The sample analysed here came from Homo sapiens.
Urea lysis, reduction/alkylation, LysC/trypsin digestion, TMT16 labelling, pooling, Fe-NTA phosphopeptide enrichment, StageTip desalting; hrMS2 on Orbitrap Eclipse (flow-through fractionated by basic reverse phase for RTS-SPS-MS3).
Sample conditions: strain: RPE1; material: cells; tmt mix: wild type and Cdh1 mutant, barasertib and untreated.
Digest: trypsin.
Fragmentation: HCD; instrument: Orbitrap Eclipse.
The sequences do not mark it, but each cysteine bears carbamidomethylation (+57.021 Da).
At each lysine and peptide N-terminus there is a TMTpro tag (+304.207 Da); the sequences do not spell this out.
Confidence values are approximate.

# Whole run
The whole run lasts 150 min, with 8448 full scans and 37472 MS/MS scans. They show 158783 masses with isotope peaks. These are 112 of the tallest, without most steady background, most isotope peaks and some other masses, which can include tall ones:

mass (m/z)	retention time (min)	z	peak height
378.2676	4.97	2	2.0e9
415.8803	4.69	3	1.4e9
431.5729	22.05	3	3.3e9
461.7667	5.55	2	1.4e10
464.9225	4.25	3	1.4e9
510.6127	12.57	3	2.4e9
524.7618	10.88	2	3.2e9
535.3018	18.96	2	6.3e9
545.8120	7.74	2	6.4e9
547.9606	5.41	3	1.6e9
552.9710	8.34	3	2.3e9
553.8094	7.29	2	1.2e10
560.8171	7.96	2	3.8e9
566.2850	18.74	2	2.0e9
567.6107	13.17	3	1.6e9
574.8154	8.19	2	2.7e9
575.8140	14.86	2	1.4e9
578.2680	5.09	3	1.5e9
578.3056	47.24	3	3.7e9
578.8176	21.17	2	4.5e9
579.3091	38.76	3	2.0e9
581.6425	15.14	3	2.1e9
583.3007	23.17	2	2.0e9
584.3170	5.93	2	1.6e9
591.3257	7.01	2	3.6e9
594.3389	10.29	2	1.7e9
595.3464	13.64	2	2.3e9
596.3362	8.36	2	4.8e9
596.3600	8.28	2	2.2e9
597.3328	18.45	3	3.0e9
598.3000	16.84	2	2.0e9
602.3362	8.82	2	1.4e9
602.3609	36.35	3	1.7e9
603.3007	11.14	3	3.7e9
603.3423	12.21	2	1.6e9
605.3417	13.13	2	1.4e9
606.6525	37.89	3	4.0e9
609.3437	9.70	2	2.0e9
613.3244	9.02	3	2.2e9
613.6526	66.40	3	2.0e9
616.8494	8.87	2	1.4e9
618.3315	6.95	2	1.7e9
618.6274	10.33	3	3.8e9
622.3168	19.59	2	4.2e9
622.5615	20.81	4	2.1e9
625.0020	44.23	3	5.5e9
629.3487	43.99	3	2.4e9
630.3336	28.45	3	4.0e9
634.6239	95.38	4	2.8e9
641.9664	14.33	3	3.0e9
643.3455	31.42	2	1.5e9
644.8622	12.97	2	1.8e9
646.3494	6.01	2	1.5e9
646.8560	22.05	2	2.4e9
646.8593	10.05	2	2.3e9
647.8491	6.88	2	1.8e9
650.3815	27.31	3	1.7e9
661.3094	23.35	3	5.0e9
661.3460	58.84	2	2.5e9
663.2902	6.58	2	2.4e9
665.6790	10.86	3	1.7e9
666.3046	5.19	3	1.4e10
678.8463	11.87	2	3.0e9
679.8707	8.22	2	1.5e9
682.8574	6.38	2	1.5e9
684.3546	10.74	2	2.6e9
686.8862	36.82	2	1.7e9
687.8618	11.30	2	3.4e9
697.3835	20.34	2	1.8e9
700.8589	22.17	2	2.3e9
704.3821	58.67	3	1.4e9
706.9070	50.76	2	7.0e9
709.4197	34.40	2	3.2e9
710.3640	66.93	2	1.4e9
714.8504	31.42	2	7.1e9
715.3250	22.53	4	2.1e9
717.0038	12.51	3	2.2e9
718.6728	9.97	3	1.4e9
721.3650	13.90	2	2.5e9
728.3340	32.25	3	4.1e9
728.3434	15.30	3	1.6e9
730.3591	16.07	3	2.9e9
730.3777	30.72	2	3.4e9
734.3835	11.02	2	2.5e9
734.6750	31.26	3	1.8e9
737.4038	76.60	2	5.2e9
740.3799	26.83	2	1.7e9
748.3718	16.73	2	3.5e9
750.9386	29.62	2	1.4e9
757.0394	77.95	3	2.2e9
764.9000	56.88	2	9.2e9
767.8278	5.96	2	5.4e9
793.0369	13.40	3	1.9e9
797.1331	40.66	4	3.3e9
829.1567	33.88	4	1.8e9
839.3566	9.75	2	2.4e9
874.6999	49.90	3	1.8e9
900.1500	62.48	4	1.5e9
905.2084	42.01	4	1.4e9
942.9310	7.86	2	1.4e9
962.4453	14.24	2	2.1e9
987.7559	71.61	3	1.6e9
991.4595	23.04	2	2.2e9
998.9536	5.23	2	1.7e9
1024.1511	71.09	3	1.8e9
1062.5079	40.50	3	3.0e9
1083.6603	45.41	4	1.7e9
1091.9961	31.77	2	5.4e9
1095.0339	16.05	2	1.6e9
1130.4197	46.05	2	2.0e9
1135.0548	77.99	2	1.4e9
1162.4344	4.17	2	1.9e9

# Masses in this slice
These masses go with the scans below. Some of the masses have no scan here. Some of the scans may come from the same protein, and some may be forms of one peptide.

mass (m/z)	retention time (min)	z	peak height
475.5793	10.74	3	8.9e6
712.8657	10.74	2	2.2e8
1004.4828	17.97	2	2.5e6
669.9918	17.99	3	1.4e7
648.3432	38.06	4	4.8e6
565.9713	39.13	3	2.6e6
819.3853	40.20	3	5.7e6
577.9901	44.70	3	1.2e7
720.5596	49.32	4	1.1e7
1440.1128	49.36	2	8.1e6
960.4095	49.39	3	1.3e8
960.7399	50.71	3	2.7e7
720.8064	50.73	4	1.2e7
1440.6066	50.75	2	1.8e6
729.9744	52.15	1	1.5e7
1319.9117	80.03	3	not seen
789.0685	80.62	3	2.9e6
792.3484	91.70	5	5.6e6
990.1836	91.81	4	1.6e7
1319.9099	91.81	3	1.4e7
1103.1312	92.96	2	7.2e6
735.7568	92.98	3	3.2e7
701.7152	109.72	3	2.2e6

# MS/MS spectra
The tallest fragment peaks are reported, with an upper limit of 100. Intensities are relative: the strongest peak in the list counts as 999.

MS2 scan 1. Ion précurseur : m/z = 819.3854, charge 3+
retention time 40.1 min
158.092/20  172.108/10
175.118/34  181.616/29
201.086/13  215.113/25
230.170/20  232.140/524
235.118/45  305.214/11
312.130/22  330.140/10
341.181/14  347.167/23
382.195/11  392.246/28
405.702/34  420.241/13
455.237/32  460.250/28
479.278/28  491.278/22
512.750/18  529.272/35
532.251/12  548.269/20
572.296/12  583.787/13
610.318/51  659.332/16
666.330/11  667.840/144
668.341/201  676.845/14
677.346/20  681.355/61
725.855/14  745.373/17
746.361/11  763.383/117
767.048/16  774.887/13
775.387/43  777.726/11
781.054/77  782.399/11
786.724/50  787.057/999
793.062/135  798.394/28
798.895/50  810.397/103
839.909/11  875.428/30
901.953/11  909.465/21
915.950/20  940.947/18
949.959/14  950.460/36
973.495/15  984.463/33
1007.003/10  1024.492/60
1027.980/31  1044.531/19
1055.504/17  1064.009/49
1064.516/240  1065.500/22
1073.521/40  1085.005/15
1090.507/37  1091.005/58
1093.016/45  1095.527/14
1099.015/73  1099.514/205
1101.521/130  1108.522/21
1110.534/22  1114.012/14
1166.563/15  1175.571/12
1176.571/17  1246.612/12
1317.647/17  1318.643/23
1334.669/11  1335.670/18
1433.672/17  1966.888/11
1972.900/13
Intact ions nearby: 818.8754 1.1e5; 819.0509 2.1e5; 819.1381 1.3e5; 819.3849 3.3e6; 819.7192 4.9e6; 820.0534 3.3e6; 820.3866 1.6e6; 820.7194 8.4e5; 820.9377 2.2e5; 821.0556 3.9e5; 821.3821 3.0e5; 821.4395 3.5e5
Ion assignments: {"175.118": "y1 +R", "232.140": "y2 +G", "347.167": "y3 +D", "460.250": "y4 +I", "392.246": "b1 +S", "479.278": "b2 +S", "610.318": "b3 +M", "681.355": "b4 +A", "810.397": "b5 +E", "909.465": "b6 +V", "1024.492": "b7 +D", "1095.527": "b8 +A", "1166.563": "b9 +A", "798.394": "b13++", "158.092": "y1-NH3", "215.113": "y2-NH3", "330.140": "y3-NH3", "529.272": "y5-H3PO4", "666.330": "y6-H3PO4", "763.383": "y7-H3PO4", "382.195": "y7-H3PO4++", "1334.669": "y13-H3PO4", "667.840": "y13-H3PO4++", "774.887": "y15-H3PO4++", "949.959": "b16-H3PO4++", "1064.009": "b18-H3PO4++", "782.399": "a5", "786.724": "parent-H3PO4+++", "305.214": "whole tag", "668.341": "y13-H3PO4++ 13C", "798.895": "b13++ 13C"}
Best candidate: SSMAEVDAAMAARPHS[+79.9663]IDGR [very strong]
From: Heterogeneous nuclear ribonucleoproteins A2/B1 (HNRNPA2B1, P22626)

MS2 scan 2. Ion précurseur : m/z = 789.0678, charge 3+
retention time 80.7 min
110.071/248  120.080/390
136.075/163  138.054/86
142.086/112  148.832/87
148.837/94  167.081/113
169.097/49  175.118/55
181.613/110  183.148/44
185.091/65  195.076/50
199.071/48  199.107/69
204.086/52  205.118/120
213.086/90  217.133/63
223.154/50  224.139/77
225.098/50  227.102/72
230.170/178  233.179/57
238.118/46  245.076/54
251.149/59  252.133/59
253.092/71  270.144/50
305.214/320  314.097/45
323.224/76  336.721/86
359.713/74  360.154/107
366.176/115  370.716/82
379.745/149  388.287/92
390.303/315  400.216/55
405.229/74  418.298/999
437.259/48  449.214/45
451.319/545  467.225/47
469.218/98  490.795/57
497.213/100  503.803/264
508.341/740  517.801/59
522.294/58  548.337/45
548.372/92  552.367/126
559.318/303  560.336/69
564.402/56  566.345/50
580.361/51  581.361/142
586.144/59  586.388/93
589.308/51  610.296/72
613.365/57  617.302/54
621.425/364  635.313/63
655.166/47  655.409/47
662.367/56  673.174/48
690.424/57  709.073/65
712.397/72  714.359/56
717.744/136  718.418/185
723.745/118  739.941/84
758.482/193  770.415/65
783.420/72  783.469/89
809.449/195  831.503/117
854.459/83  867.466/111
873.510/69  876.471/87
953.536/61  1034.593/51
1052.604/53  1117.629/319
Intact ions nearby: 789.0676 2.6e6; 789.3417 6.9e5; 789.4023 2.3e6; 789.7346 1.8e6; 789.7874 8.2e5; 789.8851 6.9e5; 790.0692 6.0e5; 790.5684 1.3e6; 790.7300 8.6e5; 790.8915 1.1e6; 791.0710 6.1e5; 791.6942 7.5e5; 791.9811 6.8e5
Ion assignments: {"451.319": "y1 +K", "508.341": "y2 +G", "621.425": "y3 +L", "758.482": "y4 +H", "379.745": "y4++", "873.510": "y5 +D", "437.259": "y5++", "1117.629": "y7 +PF", "559.318": "y7++", "418.298": "b1 +I", "586.388": "b3 +PA", "655.409": "b4-H3PO4", "783.469": "b5-H3PO4", "390.303": "a1", "169.097": "internal PA", "223.154": "internal HL-CO", "225.098": "internal DH-CO", "251.149": "internal HL", "253.092": "internal DH", "360.154": "internal PFD", "366.176": "internal DHL", "497.213": "internal PFDH", "610.296": "internal PFDHL", "110.071": "imm H", "120.080": "imm F", "305.214": "whole tag"}
Best candidate: IPAS[+79.9663]QTS[+79.9663]VPFDHLGK [weak]; IPAS[+79.9663]QT[+79.9663]SVPFDHLGK [weak]; IPASQT[+79.9663]S[+79.9663]VPFDHLGK [very weak]
Too few site-determining ions to place the modification firmly.
From: Casein kinase I isoform epsilon (CSNK1E, P49674)

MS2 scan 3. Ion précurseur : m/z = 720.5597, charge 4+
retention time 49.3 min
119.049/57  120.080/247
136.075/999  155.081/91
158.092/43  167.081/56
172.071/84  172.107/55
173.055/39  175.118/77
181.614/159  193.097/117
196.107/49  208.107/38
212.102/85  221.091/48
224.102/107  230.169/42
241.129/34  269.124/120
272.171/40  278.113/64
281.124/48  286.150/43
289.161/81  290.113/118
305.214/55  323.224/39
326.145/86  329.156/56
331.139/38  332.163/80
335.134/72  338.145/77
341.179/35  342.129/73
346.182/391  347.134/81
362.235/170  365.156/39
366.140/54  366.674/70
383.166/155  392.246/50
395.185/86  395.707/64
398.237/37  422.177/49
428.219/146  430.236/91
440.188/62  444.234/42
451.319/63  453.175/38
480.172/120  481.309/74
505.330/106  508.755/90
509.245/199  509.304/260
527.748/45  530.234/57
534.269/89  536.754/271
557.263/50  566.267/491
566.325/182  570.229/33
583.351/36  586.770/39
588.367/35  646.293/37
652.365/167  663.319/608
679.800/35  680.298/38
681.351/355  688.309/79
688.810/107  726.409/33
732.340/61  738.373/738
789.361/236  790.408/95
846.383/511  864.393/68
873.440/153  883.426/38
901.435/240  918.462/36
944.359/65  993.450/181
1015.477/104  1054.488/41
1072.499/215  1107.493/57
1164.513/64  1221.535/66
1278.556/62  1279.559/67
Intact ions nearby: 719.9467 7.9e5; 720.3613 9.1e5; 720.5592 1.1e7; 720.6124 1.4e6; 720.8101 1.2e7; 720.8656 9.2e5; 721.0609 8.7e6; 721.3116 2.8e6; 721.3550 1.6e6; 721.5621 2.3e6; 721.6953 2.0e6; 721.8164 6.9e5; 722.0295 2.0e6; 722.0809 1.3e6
Ion assignments: {"175.118": "y1 +R", "289.161": "y3 +GG", "346.182": "y4 +G", "509.245": "y5 +Y", "566.267": "y6 +G", "663.319": "y7 +P", "332.163": "y7++", "944.359": "y10 +GGS[+79.9663]", "362.235": "b1 +G", "509.304": "b2 +F", "566.325": "b3 +G", "681.351": "b4 +D", "738.373": "b5 +G", "901.435": "b6 +Y", "1015.477": "b7 +N", "1072.499": "b8 +G", "158.092": "y1-NH3", "329.156": "y4-NH3", "646.293": "y7-NH3", "732.340": "y8-H3PO4", "366.674": "y8-H3PO4++", "789.361": "y9-H3PO4", "395.185": "y9-H3PO4++", "846.383": "y10-H3PO4", "993.450": "y11-H3PO4", "1107.493": "y12-H3PO4", "1164.513": "y13-H3PO4", "1221.535": "y14-H3PO4", "1278.556": "y15-H3PO4", "688.309": "y16-H3PO4++", "883.426": "b6-H2O", "1054.488": "b8-H2O", "481.309": "a2", "873.440": "a6", "155.081": "internal GP", "172.071": "internal NG", "173.055": "internal GD", "193.097": "internal GY-CO", "212.102": "internal GGP", "221.091": "internal GY", "269.124": "internal GGGP", "278.113": "internal YN", "335.134": "internal GYN", "383.166": "internal PGGGN", "530.234": "internal PGGGNF", "120.080": "imm F", "136.075": "imm Y", "305.214": "whole tag", "688.810": "y16-H3PO4++ 13C", "1279.559": "y15-H3PO4 13C"}
Best candidate: GFGDGYNGYGGGPGGGNFGGS[+79.9663]PGYGGGR [very strong]
From: Heterogeneous nuclear ribonucleoproteins A2/B1 (HNRNPA2B1, P22626)

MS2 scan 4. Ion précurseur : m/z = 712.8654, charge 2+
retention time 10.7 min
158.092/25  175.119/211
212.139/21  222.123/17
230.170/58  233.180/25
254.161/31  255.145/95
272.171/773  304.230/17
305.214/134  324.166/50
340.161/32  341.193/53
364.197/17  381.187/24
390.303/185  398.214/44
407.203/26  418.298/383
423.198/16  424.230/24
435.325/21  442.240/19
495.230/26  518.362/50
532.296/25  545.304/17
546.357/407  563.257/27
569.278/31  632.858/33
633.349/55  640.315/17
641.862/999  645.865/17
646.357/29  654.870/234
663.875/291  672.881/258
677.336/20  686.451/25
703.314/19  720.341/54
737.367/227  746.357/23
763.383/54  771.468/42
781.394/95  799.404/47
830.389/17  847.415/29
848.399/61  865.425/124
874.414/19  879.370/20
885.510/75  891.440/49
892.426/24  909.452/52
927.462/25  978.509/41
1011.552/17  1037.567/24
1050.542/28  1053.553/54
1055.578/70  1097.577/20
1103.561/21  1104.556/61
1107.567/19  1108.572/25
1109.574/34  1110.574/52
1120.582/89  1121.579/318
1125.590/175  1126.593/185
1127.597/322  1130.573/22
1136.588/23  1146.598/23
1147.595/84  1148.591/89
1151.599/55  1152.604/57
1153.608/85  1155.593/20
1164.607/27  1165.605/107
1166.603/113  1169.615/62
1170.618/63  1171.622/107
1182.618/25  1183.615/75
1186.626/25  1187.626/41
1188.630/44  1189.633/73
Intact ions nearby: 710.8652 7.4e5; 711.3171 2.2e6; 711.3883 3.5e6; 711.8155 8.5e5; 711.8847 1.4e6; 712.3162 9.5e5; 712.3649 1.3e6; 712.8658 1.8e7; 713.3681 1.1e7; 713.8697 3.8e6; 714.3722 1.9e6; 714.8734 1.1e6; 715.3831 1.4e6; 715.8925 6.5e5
Ion assignments: {"175.119": "y1 +R", "272.171": "y2 +P", "879.370": "y8", "418.298": "b1 +I", "546.357": "b2 +Q", "771.468": "b5 +PAG", "885.510": "b6 +N", "158.092": "y1-NH3", "254.161": "y2-H2O", "255.145": "y2-NH3", "341.193": "y3-H3PO4", "442.240": "y4-H3PO4", "781.394": "y8-H3PO4", "909.452": "y9-H3PO4", "1055.578": "b8-H3PO4", "390.303": "a1", "518.362": "a2", "663.875": "parent-H3PO4++", "340.161": "internal PAGN", "305.214": "whole tag"}
Best candidate: IQPAGNTS[+79.9663]PR [very strong]
From: Casein kinase I isoform epsilon (CSNK1E, P49674)

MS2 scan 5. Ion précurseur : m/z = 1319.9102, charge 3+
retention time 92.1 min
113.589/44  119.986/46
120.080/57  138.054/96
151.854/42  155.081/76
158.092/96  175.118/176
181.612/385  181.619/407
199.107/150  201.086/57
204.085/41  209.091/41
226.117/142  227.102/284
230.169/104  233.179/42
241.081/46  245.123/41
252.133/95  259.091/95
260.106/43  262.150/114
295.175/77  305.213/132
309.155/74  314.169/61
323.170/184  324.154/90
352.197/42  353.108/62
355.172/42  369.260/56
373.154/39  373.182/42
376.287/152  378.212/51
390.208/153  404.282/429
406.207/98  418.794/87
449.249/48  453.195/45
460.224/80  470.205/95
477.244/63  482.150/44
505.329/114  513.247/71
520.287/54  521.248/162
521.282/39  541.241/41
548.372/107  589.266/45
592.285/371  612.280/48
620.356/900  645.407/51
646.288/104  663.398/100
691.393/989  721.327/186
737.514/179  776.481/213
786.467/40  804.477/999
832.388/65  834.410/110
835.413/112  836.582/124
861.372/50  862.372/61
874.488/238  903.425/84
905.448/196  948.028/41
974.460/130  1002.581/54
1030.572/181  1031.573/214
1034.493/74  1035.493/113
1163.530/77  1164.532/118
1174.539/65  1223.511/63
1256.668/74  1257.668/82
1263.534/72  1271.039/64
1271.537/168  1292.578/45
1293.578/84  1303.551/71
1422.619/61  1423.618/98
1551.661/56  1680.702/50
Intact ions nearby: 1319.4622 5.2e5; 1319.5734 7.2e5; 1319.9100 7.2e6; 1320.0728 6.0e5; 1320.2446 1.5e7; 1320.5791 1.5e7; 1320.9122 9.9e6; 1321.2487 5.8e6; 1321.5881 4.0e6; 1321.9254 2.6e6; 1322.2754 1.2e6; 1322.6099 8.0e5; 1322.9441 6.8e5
Ion assignments: {"175.118": "y1 +R", "262.150": "y2 +S", "390.208": "y3 +Q", "521.248": "y4 +M", "592.285": "y5 +A", "721.327": "y6 +E", "834.410": "y7 +L", "905.448": "y8 +A", "1034.493": "y9 +E", "1163.530": "y10 +E", "1292.578": "y11 +E", "404.282": "b1 +V", "505.329": "b2 +T", "620.356": "b3 +D", "691.393": "b4 +A", "804.477": "b5 +L", "1030.572": "b7 +PE", "1256.668": "b9 +PE", "158.092": "y1-NH3", "245.123": "y2-NH3", "373.182": "y3-NH3", "786.467": "b5-H2O", "376.287": "a1", "663.398": "a4", "776.481": "a5", "1002.581": "a7", "155.081": "internal PG", "199.107": "internal PE-CO", "201.086": "internal EA", "209.091": "internal PE-H2O", "226.117": "internal PGA", "227.102": "internal PE", "241.081": "internal EE-H2O", "252.133": "internal PPG", "259.091": "internal EE", "260.106": "internal MQ", "314.169": "internal EAL", "323.170": "internal PPGA", "324.154": "internal PEP", "373.154": "internal PGAM[+15.9949]", "453.195": "internal PEPE", "470.205": "internal PPGAM[+15.9949]", "541.241": "internal PPGAM[+15.9949]A", "305.213": "whole tag", "835.413": "y7 13C", "1031.573": "b7 13C", "1257.668": "b9 13C"}
Best candidate: VTDALPEPEPPGAM[+15.9949]AAS[+79.9663]EDEEEEEEALEAMQSR [very strong]
From: Charged multivesicular body protein 3 (CHMP3, Q9Y3E7)

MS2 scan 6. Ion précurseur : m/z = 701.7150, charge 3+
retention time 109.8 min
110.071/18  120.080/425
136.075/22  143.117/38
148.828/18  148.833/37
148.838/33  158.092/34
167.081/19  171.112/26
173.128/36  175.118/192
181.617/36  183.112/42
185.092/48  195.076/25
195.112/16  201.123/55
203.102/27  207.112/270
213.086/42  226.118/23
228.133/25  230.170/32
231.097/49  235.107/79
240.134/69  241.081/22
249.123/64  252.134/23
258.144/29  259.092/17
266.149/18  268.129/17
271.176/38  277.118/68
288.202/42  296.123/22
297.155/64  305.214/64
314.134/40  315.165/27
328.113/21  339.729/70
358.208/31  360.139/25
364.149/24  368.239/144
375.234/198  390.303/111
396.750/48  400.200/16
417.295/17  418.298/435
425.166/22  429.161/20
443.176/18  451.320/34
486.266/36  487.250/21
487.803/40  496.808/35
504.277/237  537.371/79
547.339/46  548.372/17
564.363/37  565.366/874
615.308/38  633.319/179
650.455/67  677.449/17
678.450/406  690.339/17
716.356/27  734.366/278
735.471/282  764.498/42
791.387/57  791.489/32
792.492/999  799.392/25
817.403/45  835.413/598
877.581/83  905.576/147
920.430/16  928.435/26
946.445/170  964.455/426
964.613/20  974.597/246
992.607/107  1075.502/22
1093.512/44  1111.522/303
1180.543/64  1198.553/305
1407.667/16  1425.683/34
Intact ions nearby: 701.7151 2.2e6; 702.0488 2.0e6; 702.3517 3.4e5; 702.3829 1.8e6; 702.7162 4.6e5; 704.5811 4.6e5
Ion assignments: {"175.118": "y1 +R", "288.202": "y2 +L", "375.234": "y3 +S", "504.277": "y4 +E", "633.319": "y5 +E", "734.366": "y6 +T", "835.413": "y7 +T", "964.455": "y8 +E", "1111.522": "y9 +F", "1198.553": "y10 +S", "1425.683": "y13 +GGL", "418.298": "b1 +L", "565.366": "b2 +F", "678.450": "b3 +I", "735.471": "b4 +G", "792.492": "b5 +G", "905.576": "b6 +L", "992.607": "b7 +S", "158.092": "y1-NH3", "271.176": "y2-NH3", "358.208": "y3-NH3", "486.266": "y4-H2O", "487.250": "y4-NH3", "615.308": "y5-H2O", "716.356": "y6-H2O", "817.403": "y7-H2O", "946.445": "y8-H2O", "1093.512": "y9-H2O", "1180.543": "y10-H2O", "1407.667": "y13-H2O", "974.597": "b7-H2O", "390.303": "a1", "537.371": "a2", "650.455": "a3", "764.498": "a5", "877.581": "a6", "964.613": "a7", "143.117": "internal IG-CO", "171.112": "internal IG", "173.128": "internal LS-CO", "183.112": "internal LS-H2O", "185.092": "internal TT-H2O", "201.123": "internal LS", "203.102": "internal TT", "207.112": "internal SF-CO", "213.086": "internal ET-H2O", "228.133": "internal IGG", "231.097": "internal ET", "235.107": "internal SF", "240.134": "internal GLS-H2O", "241.081": "internal EE-H2O", "249.123": "internal FE-CO", "258.144": "internal GLS", "259.092": "internal EE", "277.118": "internal FE", "315.165": "internal GGLS", "360.139": "internal TEE", "364.149": "internal SFE", "120.080": "imm F", "305.214": "whole tag"}
Best candidate: LFIGGLSFETTEESLR [very strong]
From: Heterogeneous nuclear ribonucleoproteins A2/B1 (HNRNPA2B1, P22626)

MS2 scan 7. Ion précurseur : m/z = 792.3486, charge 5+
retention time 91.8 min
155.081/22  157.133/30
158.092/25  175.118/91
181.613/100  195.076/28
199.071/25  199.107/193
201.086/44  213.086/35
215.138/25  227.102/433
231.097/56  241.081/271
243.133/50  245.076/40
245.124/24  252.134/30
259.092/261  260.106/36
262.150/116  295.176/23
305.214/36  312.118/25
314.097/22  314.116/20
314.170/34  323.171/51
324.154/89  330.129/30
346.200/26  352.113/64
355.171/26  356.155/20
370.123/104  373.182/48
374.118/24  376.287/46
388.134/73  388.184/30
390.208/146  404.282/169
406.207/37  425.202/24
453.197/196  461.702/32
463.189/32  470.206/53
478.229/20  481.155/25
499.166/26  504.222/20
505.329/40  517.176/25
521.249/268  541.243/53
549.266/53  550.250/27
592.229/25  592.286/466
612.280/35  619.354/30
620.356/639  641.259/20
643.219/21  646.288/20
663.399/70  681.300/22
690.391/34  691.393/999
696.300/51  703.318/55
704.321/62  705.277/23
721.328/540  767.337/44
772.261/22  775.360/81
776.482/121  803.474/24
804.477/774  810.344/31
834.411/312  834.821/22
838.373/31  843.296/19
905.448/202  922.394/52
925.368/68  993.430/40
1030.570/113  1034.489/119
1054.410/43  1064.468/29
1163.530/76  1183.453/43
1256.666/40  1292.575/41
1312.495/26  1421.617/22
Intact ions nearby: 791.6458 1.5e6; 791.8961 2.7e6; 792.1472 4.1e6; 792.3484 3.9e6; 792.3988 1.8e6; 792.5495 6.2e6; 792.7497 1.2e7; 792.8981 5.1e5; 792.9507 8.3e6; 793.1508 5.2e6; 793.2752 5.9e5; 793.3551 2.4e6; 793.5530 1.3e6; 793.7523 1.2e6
Same neutral mass as scan 5, at another charge and at about the same time. Shared peaks include scan 5's y4, y5, y6, y7, y8, y9, y10 and y11.
Ion assignments: {"175.118": "y1 +R", "262.150": "y2 +S", "390.208": "y3 +Q", "521.249": "y4 +M", "592.286": "y5 +A", "721.328": "y6 +E", "834.411": "y7 +L", "905.448": "y8 +A", "1034.489": "y9 +E", "1163.530": "y10 +E", "1292.575": "y11 +E", "1421.617": "y12 +E", "404.282": "b1 +V", "505.329": "b2 +T", "620.356": "b3 +D", "691.393": "b4 +A", "804.477": "b5 +L", "1030.570": "b7 +PE", "1256.666": "b9 +PE", "158.092": "y1-NH3", "245.124": "y2-NH3", "373.182": "y3-NH3", "504.222": "y4-NH3", "703.318": "y6-H2O", "376.287": "a1", "663.399": "a4", "776.482": "a5", "155.081": "internal PG", "199.107": "internal PE-CO", "201.086": "internal EA", "215.138": "internal LE-CO", "227.102": "internal PE", "231.097": "internal EE-CO", "241.081": "internal EE-H2O", "243.133": "internal LE", "245.076": "internal ED", "252.134": "internal PPG", "259.092": "internal EE", "260.106": "internal MQ", "312.118": "internal EEA-H2O", "314.170": "internal EAL", "323.171": "internal PPGA", "324.154": "internal PEP", "330.129": "internal EEA", "370.123": "internal EEE-H2O", "374.118": "internal EDE", "388.134": "internal EEE", "453.197": "internal PEPE", "470.206": "internal PPGAM[+15.9949]", "478.229": "internal PEPPG", "517.176": "internal EEEE", "541.243": "internal PPGAM[+15.9949]A", "549.266": "internal PEPPGA", "550.250": "internal PEPEP", "305.214": "whole tag"}
Best candidate: VTDALPEPEPPGAM[+15.9949]AAS[+79.9663]EDEEEEEEALEAMQSR [very strong]
From: Charged multivesicular body protein 3 (CHMP3, Q9Y3E7)

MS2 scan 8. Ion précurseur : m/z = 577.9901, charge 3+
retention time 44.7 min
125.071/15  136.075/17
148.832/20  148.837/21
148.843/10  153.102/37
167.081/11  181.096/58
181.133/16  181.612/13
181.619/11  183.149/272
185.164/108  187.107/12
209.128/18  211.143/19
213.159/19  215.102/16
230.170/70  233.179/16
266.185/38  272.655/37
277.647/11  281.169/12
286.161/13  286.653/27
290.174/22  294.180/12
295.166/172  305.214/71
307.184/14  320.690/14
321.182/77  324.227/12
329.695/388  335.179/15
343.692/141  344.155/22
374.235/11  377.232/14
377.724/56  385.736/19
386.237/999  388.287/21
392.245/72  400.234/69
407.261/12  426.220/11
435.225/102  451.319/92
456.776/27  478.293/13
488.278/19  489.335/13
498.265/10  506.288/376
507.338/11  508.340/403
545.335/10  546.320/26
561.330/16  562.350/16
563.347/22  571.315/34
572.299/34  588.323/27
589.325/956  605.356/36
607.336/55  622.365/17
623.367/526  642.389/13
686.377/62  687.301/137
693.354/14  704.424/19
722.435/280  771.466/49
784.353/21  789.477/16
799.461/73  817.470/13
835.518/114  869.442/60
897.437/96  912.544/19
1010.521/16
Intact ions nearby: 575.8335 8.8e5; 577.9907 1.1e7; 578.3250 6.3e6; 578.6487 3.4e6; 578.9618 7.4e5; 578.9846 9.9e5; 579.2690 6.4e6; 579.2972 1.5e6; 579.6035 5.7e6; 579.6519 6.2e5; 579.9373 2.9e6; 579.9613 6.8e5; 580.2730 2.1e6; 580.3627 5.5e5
Ion assignments: {"451.319": "y1 +K", "508.340": "y2 +G", "623.367": "y3 +D", "722.435": "y4 +V", "835.518": "y5 +L", "392.245": "b1 +S", "506.288": "b2 +N", "687.301": "b3 +T[+79.9663]", "784.353": "b4 +P", "897.437": "b5 +I", "1010.521": "b6 +L", "605.356": "y3-H2O", "704.424": "y4-H2O", "488.278": "b2-H2O", "589.325": "b3-H3PO4", "686.377": "b4-H3PO4", "799.461": "b5-H3PO4", "912.544": "b6-H3PO4", "478.293": "a2", "869.442": "a5", "545.335": "parent-H3PO4+++", "183.149": "internal PI-CO", "185.164": "internal LV-CO", "187.107": "internal VD-CO", "211.143": "internal PI", "213.159": "internal LV", "215.102": "internal VD", "324.227": "internal PIL", "305.214": "whole tag"}
Best candidate: SNT[+79.9663]PILVDGK [very strong]
From: Glucose-6-phosphate isomerase (GPI, P06744)

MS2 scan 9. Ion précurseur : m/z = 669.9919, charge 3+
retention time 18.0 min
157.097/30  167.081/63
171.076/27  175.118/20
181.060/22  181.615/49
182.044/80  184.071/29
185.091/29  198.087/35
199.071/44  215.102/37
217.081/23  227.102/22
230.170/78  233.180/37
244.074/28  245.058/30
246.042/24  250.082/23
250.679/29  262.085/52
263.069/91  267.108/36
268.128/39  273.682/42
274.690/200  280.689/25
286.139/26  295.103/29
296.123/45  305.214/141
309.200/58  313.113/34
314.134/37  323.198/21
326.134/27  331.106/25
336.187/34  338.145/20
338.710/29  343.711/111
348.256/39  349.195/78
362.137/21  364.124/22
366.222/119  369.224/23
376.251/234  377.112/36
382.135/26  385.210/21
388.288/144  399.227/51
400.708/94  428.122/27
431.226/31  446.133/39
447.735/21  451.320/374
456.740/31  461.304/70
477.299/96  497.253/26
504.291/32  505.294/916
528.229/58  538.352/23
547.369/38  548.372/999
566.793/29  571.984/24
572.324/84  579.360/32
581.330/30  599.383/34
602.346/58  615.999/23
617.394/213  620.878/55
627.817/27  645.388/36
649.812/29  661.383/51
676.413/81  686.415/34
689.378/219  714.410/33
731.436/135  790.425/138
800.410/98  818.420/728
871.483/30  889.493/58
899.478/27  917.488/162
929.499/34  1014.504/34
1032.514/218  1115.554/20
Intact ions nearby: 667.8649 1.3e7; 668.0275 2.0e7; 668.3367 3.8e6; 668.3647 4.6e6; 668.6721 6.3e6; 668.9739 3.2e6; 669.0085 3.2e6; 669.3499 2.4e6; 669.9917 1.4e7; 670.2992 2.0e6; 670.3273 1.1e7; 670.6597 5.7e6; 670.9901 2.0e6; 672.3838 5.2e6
Ion assignments: {"451.320": "y1 +K", "548.372": "y2 +P", "274.690": "y2++", "376.251": "b1 +A", "505.294": "b2 +E", "602.346": "b3 +P", "689.378": "b4 +S", "818.420": "b5 +E", "917.488": "b6 +V", "1032.514": "b7 +D", "617.394": "y3-H3PO4", "309.200": "y3-H3PO4++", "731.436": "y4-H3PO4", "366.222": "y4-H3PO4++", "497.253": "y6-H3PO4++", "800.410": "b5-H2O", "899.478": "b6-H2O", "1014.504": "b7-H2O", "1115.554": "b8-CH4SO", "348.256": "a1", "477.299": "a2", "661.383": "a4", "790.425": "a5", "889.493": "a6", "157.097": "internal PS-CO", "167.081": "internal PS-H2O", "185.091": "internal PS", "199.071": "internal SE-H2O", "215.102": "internal VD", "217.081": "internal SE", "227.102": "internal EP", "262.085": "internal M[+15.9949]N", "263.069": "internal DM[+15.9949]", "296.123": "internal EPS-H2O", "314.134": "internal EPS", "362.137": "internal VDM[+15.9949]", "377.112": "internal DM[+15.9949]N", "528.229": "internal PSEVD", "305.214": "whole tag"}
Best candidate: AEPSEVDM[+15.9949]NS[+79.9663]PK [very strong]
From: Nucleolar RNA helicase 2 (DDX21, Q9NR30)

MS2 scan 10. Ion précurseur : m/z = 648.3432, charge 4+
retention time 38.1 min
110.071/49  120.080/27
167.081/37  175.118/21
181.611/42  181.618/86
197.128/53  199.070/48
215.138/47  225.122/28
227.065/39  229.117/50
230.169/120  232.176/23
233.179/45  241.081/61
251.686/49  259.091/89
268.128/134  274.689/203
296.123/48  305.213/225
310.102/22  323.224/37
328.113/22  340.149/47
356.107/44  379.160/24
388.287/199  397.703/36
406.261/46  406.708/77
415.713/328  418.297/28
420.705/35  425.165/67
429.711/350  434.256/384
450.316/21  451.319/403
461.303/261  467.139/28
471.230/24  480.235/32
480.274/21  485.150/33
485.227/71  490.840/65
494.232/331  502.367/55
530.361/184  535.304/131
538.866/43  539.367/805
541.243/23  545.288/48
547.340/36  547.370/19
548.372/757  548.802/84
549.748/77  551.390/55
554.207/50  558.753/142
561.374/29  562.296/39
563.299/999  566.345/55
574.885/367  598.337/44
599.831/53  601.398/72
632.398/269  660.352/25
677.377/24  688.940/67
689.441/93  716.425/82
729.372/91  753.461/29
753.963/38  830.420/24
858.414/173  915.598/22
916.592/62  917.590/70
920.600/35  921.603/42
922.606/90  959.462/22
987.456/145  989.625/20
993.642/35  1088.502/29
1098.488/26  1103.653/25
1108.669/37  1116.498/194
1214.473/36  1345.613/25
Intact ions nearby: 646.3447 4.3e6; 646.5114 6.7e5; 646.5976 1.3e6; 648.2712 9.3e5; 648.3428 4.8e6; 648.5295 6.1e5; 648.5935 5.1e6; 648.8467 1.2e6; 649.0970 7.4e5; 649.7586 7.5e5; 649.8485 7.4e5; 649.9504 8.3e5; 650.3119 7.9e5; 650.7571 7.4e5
Ion assignments: {"451.319": "y1 +K", "548.372": "y2 +P", "274.689": "y2++", "490.840": "y3++ +K", "539.367": "y4++ +P", "574.885": "y5++ +A", "632.398": "y6++ +D", "688.940": "y7++ +I", "753.461": "y8++ +E", "434.256": "b1 +E", "563.299": "b2 +E", "660.352": "b3 +P", "1214.473": "b7", "530.361": "y2-H2O", "545.288": "b2-H2O", "729.372": "b4-H3PO4", "858.414": "b5-H3PO4", "987.456": "b6-H3PO4", "1116.498": "b7-H3PO4", "406.261": "a1", "535.304": "a2", "229.117": "internal ID", "241.081": "internal EE-H2O", "259.091": "internal EE", "601.398": "internal APK", "716.425": "internal DAPK", "305.213": "whole tag", "689.441": "y7++ 13C", "753.963": "y8++ 13C"}
Best candidate: EEPS[+79.9663]EEEIDAPKPK [very strong]
From: Nucleolar RNA helicase 2 (DDX21, Q9NR30)

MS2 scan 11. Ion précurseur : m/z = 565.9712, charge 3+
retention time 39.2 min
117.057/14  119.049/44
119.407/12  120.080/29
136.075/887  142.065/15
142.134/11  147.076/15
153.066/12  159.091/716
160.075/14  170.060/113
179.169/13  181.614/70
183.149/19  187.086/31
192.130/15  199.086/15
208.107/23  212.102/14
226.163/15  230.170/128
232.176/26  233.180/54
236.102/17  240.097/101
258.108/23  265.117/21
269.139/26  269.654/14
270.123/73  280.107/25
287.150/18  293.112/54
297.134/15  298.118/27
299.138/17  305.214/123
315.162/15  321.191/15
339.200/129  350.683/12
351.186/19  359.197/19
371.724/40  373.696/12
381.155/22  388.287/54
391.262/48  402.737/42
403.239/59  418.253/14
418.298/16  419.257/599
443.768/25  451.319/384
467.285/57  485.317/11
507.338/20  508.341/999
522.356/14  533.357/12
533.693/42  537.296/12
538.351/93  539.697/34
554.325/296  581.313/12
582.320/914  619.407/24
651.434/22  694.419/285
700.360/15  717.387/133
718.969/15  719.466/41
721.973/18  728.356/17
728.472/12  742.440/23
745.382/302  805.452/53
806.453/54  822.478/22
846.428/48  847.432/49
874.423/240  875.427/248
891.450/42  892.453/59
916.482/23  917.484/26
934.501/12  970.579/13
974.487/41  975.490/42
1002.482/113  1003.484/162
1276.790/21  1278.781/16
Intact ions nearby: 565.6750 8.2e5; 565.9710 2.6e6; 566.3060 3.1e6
Ion assignments: {"451.319": "y1 +K", "226.163": "y1++", "508.341": "y2 +G", "694.419": "y3 +W", "822.478": "y4 +Q", "419.257": "b1 +N", "582.320": "b2 +Y", "745.382": "b3 +Y", "874.423": "b4 +E", "1002.482": "b5 +Q", "339.200": "y3-NH3++", "805.452": "y4-NH3", "934.501": "y5-NH3", "728.356": "b3-NH3", "391.262": "a1", "554.325": "a2", "717.387": "a3", "846.428": "a4", "974.487": "a5", "240.097": "internal EQ-H2O", "258.108": "internal EQ", "265.117": "internal YE-CO", "293.112": "internal YE", "136.075": "imm Y", "159.091": "imm W", "305.214": "whole tag", "806.453": "y4-NH3 13C", "847.432": "a4 13C", "875.427": "b4 13C", "975.490": "a5 13C"}
Best candidate: NYYEQWGK [very strong]
From: Heterogeneous nuclear ribonucleoproteins A2/B1 (HNRNPA2B1, P22626)

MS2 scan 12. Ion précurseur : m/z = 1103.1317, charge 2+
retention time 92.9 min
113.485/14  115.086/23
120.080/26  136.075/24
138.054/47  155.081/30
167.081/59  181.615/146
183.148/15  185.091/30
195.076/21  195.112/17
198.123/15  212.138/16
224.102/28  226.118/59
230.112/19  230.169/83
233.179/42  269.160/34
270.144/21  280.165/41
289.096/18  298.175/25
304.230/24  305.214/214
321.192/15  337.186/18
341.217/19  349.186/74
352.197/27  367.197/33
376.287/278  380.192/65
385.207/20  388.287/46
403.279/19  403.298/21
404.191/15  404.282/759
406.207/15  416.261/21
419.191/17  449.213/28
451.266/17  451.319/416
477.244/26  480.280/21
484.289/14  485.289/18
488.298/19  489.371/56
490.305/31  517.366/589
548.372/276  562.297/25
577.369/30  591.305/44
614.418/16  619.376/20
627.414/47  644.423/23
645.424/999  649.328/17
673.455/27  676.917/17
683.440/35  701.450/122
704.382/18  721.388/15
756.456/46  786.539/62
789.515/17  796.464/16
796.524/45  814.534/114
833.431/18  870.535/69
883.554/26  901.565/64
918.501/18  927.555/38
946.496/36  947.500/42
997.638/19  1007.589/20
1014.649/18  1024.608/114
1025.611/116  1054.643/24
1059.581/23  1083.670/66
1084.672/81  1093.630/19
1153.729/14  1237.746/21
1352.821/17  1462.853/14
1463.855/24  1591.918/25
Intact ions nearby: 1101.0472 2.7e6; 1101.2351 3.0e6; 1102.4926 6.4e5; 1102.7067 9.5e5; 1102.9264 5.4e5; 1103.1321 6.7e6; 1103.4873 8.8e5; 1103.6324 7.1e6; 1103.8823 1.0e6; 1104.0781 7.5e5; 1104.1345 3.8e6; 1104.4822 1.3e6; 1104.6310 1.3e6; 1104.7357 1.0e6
Ion assignments: {"451.319": "y1 +K", "548.372": "y2 +P", "645.424": "y3 +P", "870.535": "y5 +PQ", "927.555": "y6 +G", "1024.608": "y7 +P", "404.282": "b1 +V", "517.366": "b2 +L", "614.418": "b3 +P", "701.450": "b4 +S", "814.534": "b5 +I", "901.565": "b6 +S", "1014.649": "b7 +L", "627.414": "y3-H2O", "756.456": "y4-NH3", "1007.589": "y7-NH3", "1093.630": "y8-H3PO4", "683.440": "b4-H2O", "796.524": "b5-H2O", "883.554": "b6-H2O", "1083.670": "b8-H3PO4", "1237.746": "b10-H3PO4", "1462.853": "b12-H3PO4", "376.287": "a1", "489.371": "a2", "673.455": "a4", "786.539": "a5", "155.081": "internal PG", "167.081": "internal PS-H2O", "185.091": "internal PS", "195.112": "internal PP", "198.123": "internal PQ-CO", "226.118": "internal PQ", "280.165": "internal LPS-H2O", "298.175": "internal LPS", "380.192": "internal PGPQ", "385.207": "internal PSIS", "477.244": "internal PGPQP", "305.214": "whole tag", "1025.611": "y7 13C", "1084.672": "b8-H3PO4 13C", "1463.855": "b12-H3PO4 13C"}
Best candidate: VLPSISLS[+79.9663]PGPQPPK [very strong]
From: Cell cycle checkpoint control protein RAD9A (RAD9A, Q99638)

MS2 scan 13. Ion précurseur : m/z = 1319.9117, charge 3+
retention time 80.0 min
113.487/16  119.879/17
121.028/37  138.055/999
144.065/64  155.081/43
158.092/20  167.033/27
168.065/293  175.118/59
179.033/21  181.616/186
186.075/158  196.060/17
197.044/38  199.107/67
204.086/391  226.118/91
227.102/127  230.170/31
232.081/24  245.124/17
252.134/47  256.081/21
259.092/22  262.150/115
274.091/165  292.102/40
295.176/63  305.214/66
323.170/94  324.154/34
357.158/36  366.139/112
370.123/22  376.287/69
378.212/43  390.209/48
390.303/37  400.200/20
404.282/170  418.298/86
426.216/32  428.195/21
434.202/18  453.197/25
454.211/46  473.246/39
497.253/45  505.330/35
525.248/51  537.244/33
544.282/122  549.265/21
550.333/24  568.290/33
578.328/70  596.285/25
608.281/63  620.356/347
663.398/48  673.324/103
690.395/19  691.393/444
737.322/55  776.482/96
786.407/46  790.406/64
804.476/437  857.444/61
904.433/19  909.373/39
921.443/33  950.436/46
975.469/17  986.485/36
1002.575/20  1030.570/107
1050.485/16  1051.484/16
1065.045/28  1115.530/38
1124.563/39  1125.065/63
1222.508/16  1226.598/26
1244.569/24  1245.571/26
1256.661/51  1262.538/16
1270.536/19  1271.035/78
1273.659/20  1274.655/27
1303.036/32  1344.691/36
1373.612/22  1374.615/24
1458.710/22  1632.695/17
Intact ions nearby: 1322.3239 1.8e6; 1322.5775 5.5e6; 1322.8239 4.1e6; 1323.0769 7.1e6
The same precursor as scan 5, but 12 min earlier. A modification may sit on another residue here, which would move the fragments between the two sites. Shared peaks include that scan's b3, b4, b5, b7, b9, y1, y2 and y3.
Ion assignments: {"175.118": "y1 +R", "262.150": "y2 +S", "390.209": "y3 +Q", "537.244": "y4 +M[+15.9949]", "608.281": "y5 +A", "737.322": "y6 +E", "921.443": "y8 +AL", "1050.485": "y9 +E", "404.282": "b1 +V", "505.330": "b2 +T", "620.356": "b3 +D", "691.393": "b4 +A", "804.476": "b5 +L", "1030.570": "b7 +PE", "1256.661": "b9 +PE", "158.092": "y1-NH3", "245.124": "y2-NH3", "473.246": "y4-CH4SO", "544.282": "y5-CH4SO", "673.324": "y6-CH4SO", "786.407": "y7-CH4SO", "857.444": "y8-CH4SO", "986.485": "y9-CH4SO", "1115.530": "y10-CH4SO", "1244.569": "y11-CH4SO", "1373.612": "y12-CH4SO", "376.287": "a1", "663.398": "a4", "776.482": "a5", "1002.575": "a7", "226.118": "internal PGA", "252.134": "internal PPG", "323.170": "internal PPGA", "324.154": "internal PEP", "357.158": "internal PGAM", "428.195": "internal PGAMA", "453.197": "internal PEPE", "454.211": "internal PPGAM", "525.248": "internal PPGAMA", "549.265": "internal PEPPGA", "305.214": "whole tag", "1051.484": "y9 13C", "1245.571": "y11-CH4SO 13C", "1374.615": "y12-CH4SO 13C"}
Best candidate: VTDALPEPEPPGAMAAS[+79.9663]EDEEEEEEALEAM[+15.9949]QSR [strong]
From: Charged multivesicular body protein 3 (CHMP3, Q9Y3E7)

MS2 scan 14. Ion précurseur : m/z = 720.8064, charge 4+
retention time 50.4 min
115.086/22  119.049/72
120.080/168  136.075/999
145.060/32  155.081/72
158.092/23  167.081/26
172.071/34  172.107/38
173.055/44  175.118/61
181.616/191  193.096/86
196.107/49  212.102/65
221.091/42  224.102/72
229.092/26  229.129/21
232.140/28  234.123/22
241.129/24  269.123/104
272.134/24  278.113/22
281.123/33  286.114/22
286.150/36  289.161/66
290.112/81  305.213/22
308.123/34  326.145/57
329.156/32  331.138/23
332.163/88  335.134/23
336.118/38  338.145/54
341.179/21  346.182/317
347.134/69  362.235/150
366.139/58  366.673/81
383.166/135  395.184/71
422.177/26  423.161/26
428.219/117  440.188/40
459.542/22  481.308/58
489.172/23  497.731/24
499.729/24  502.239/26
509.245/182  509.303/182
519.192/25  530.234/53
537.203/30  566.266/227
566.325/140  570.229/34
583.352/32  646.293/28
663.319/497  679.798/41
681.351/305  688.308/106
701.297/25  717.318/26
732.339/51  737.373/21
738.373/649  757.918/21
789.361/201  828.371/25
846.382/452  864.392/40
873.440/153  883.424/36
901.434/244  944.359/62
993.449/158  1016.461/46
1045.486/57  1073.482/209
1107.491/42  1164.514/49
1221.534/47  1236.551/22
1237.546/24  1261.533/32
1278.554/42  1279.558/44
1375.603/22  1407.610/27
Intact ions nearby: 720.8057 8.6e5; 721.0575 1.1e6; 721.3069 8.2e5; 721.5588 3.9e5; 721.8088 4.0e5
Ion assignments: {"175.118": "y1 +R", "232.140": "y2 +G", "289.161": "y3 +G", "346.182": "y4 +G", "509.245": "y5 +Y", "566.266": "y6 +G", "663.319": "y7 +P", "332.163": "y7++", "944.359": "y10 +GGS[+79.9663]", "362.235": "b1 +G", "509.303": "b2 +F", "566.325": "b3 +G", "681.351": "b4 +D", "738.373": "b5 +G", "901.434": "b6 +Y", "158.092": "y1-NH3", "272.134": "y3-NH3", "329.156": "y4-NH3", "646.293": "y7-NH3", "732.339": "y8-H3PO4", "366.673": "y8-H3PO4++", "789.361": "y9-H3PO4", "395.184": "y9-H3PO4++", "846.382": "y10-H3PO4", "993.449": "y11-H3PO4", "1107.491": "y12-H3PO4", "1164.514": "y13-H3PO4", "1221.534": "y14-H3PO4", "1278.554": "y15-H3PO4", "1375.603": "y16-H3PO4", "688.308": "y16-H3PO4++", "883.424": "b6-H2O", "481.308": "a2", "873.440": "a6", "145.060": "internal GD-CO", "155.081": "internal GP", "172.071": "internal NG", "173.055": "internal GD", "193.096": "internal GY-CO", "212.102": "internal GGP", "221.091": "internal GY", "229.092": "internal GGN", "269.123": "internal GGGP", "278.113": "internal YN", "286.114": "internal GGGN", "335.134": "internal GYN", "336.118": "internal DGY", "383.166": "internal PGGGN", "530.234": "internal PGGGNF", "120.080": "imm F", "136.075": "imm Y", "305.213": "whole tag", "1279.558": "y15-H3PO4 13C"}
Best candidate: GFGDGYNGYGGGPGGGNFGGS[+79.9663]PGYGGGR picked at isotope +1 [strong]
From: Heterogeneous nuclear ribonucleoproteins A2/B1 (HNRNPA2B1, P22626)

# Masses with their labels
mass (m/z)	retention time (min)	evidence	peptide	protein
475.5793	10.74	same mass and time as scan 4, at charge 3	IQPAGNTS[+79.9663]PR	CSNK1E
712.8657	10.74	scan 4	IQPAGNTS[+79.9663]PR	CSNK1E
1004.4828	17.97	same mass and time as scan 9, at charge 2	AEPSEVDM[+15.9949]NS[+79.9663]PK	DDX21
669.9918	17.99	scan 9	AEPSEVDM[+15.9949]NS[+79.9663]PK	DDX21
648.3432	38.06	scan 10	EEPS[+79.9663]EEEIDAPKPK	DDX21
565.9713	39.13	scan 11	NYYEQWGK	HNRNPA2B1
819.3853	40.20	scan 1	SSMAEVDAAMAARPHS[+79.9663]IDGR	HNRNPA2B1
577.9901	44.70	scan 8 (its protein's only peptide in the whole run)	SNT[+79.9663]PILVDGK	GPI (rests on one peptide)
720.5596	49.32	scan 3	GFGDGYNGYGGGPGGGNFGGS[+79.9663]PGYGGGR	HNRNPA2B1
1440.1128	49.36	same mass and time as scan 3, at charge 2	GFGDGYNGYGGGPGGGNFGGS[+79.9663]PGYGGGR	HNRNPA2B1
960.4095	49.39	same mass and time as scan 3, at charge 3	GFGDGYNGYGGGPGGGNFGGS[+79.9663]PGYGGGR	HNRNPA2B1
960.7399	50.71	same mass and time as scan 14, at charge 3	GFGDGYNGYGGGPGGGNFGGS[+79.9663]PGYGGGR picked at isotope +1	HNRNPA2B1
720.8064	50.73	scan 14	GFGDGYNGYGGGPGGGNFGGS[+79.9663]PGYGGGR picked at isotope +1	HNRNPA2B1
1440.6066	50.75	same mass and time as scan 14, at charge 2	GFGDGYNGYGGGPGGGNFGGS[+79.9663]PGYGGGR picked at isotope +1	HNRNPA2B1
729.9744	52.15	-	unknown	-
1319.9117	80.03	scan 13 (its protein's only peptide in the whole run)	VTDALPEPEPPGAMAAS[+79.9663]EDEEEEEEALEAM[+15.9949]QSR	CHMP3 (rests on one peptide)
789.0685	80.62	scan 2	IPAS[+79.9663]QTS[+79.9663]VPFDHLGK (site uncertain)	CSNK1E
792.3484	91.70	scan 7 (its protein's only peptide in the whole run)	VTDALPEPEPPGAM[+15.9949]AAS[+79.9663]EDEEEEEEALEAMQSR	CHMP3 (rests on one peptide)
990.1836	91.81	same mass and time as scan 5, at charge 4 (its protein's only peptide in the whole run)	VTDALPEPEPPGAM[+15.9949]AAS[+79.9663]EDEEEEEEALEAMQSR	CHMP3 (rests on one peptide)
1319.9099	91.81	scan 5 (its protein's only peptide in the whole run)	VTDALPEPEPPGAM[+15.9949]AAS[+79.9663]EDEEEEEEALEAMQSR	CHMP3 (rests on one peptide)
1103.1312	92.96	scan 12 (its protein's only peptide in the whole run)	VLPSISLS[+79.9663]PGPQPPK	RAD9A (rests on one peptide)
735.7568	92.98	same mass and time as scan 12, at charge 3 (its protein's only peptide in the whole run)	VLPSISLS[+79.9663]PGPQPPK	RAD9A (rests on one peptide)
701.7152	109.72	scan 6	LFIGGLSFETTEESLR	HNRNPA2B1

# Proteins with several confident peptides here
- Scans 1, 3, 6, 11 and 14: 4 peptides of Heterogeneous nuclear ribonucleoproteins A2/B1 (HNRNPA2B1, P22626). These scans cover residues 23-46, 70-89 and 239-266 of its 353 residues.
- Scans 2 and 4: 2 peptides of Casein kinase I isoform epsilon (CSNK1E, P49674). These scans cover residues 356-365 and 402-416 of its 416 residues.
- Scans 9 and 10: 2 peptides of Nucleolar RNA helicase 2 (DDX21, Q9NR30). These scans cover residues 62-73 and 118-131 of its 783 residues.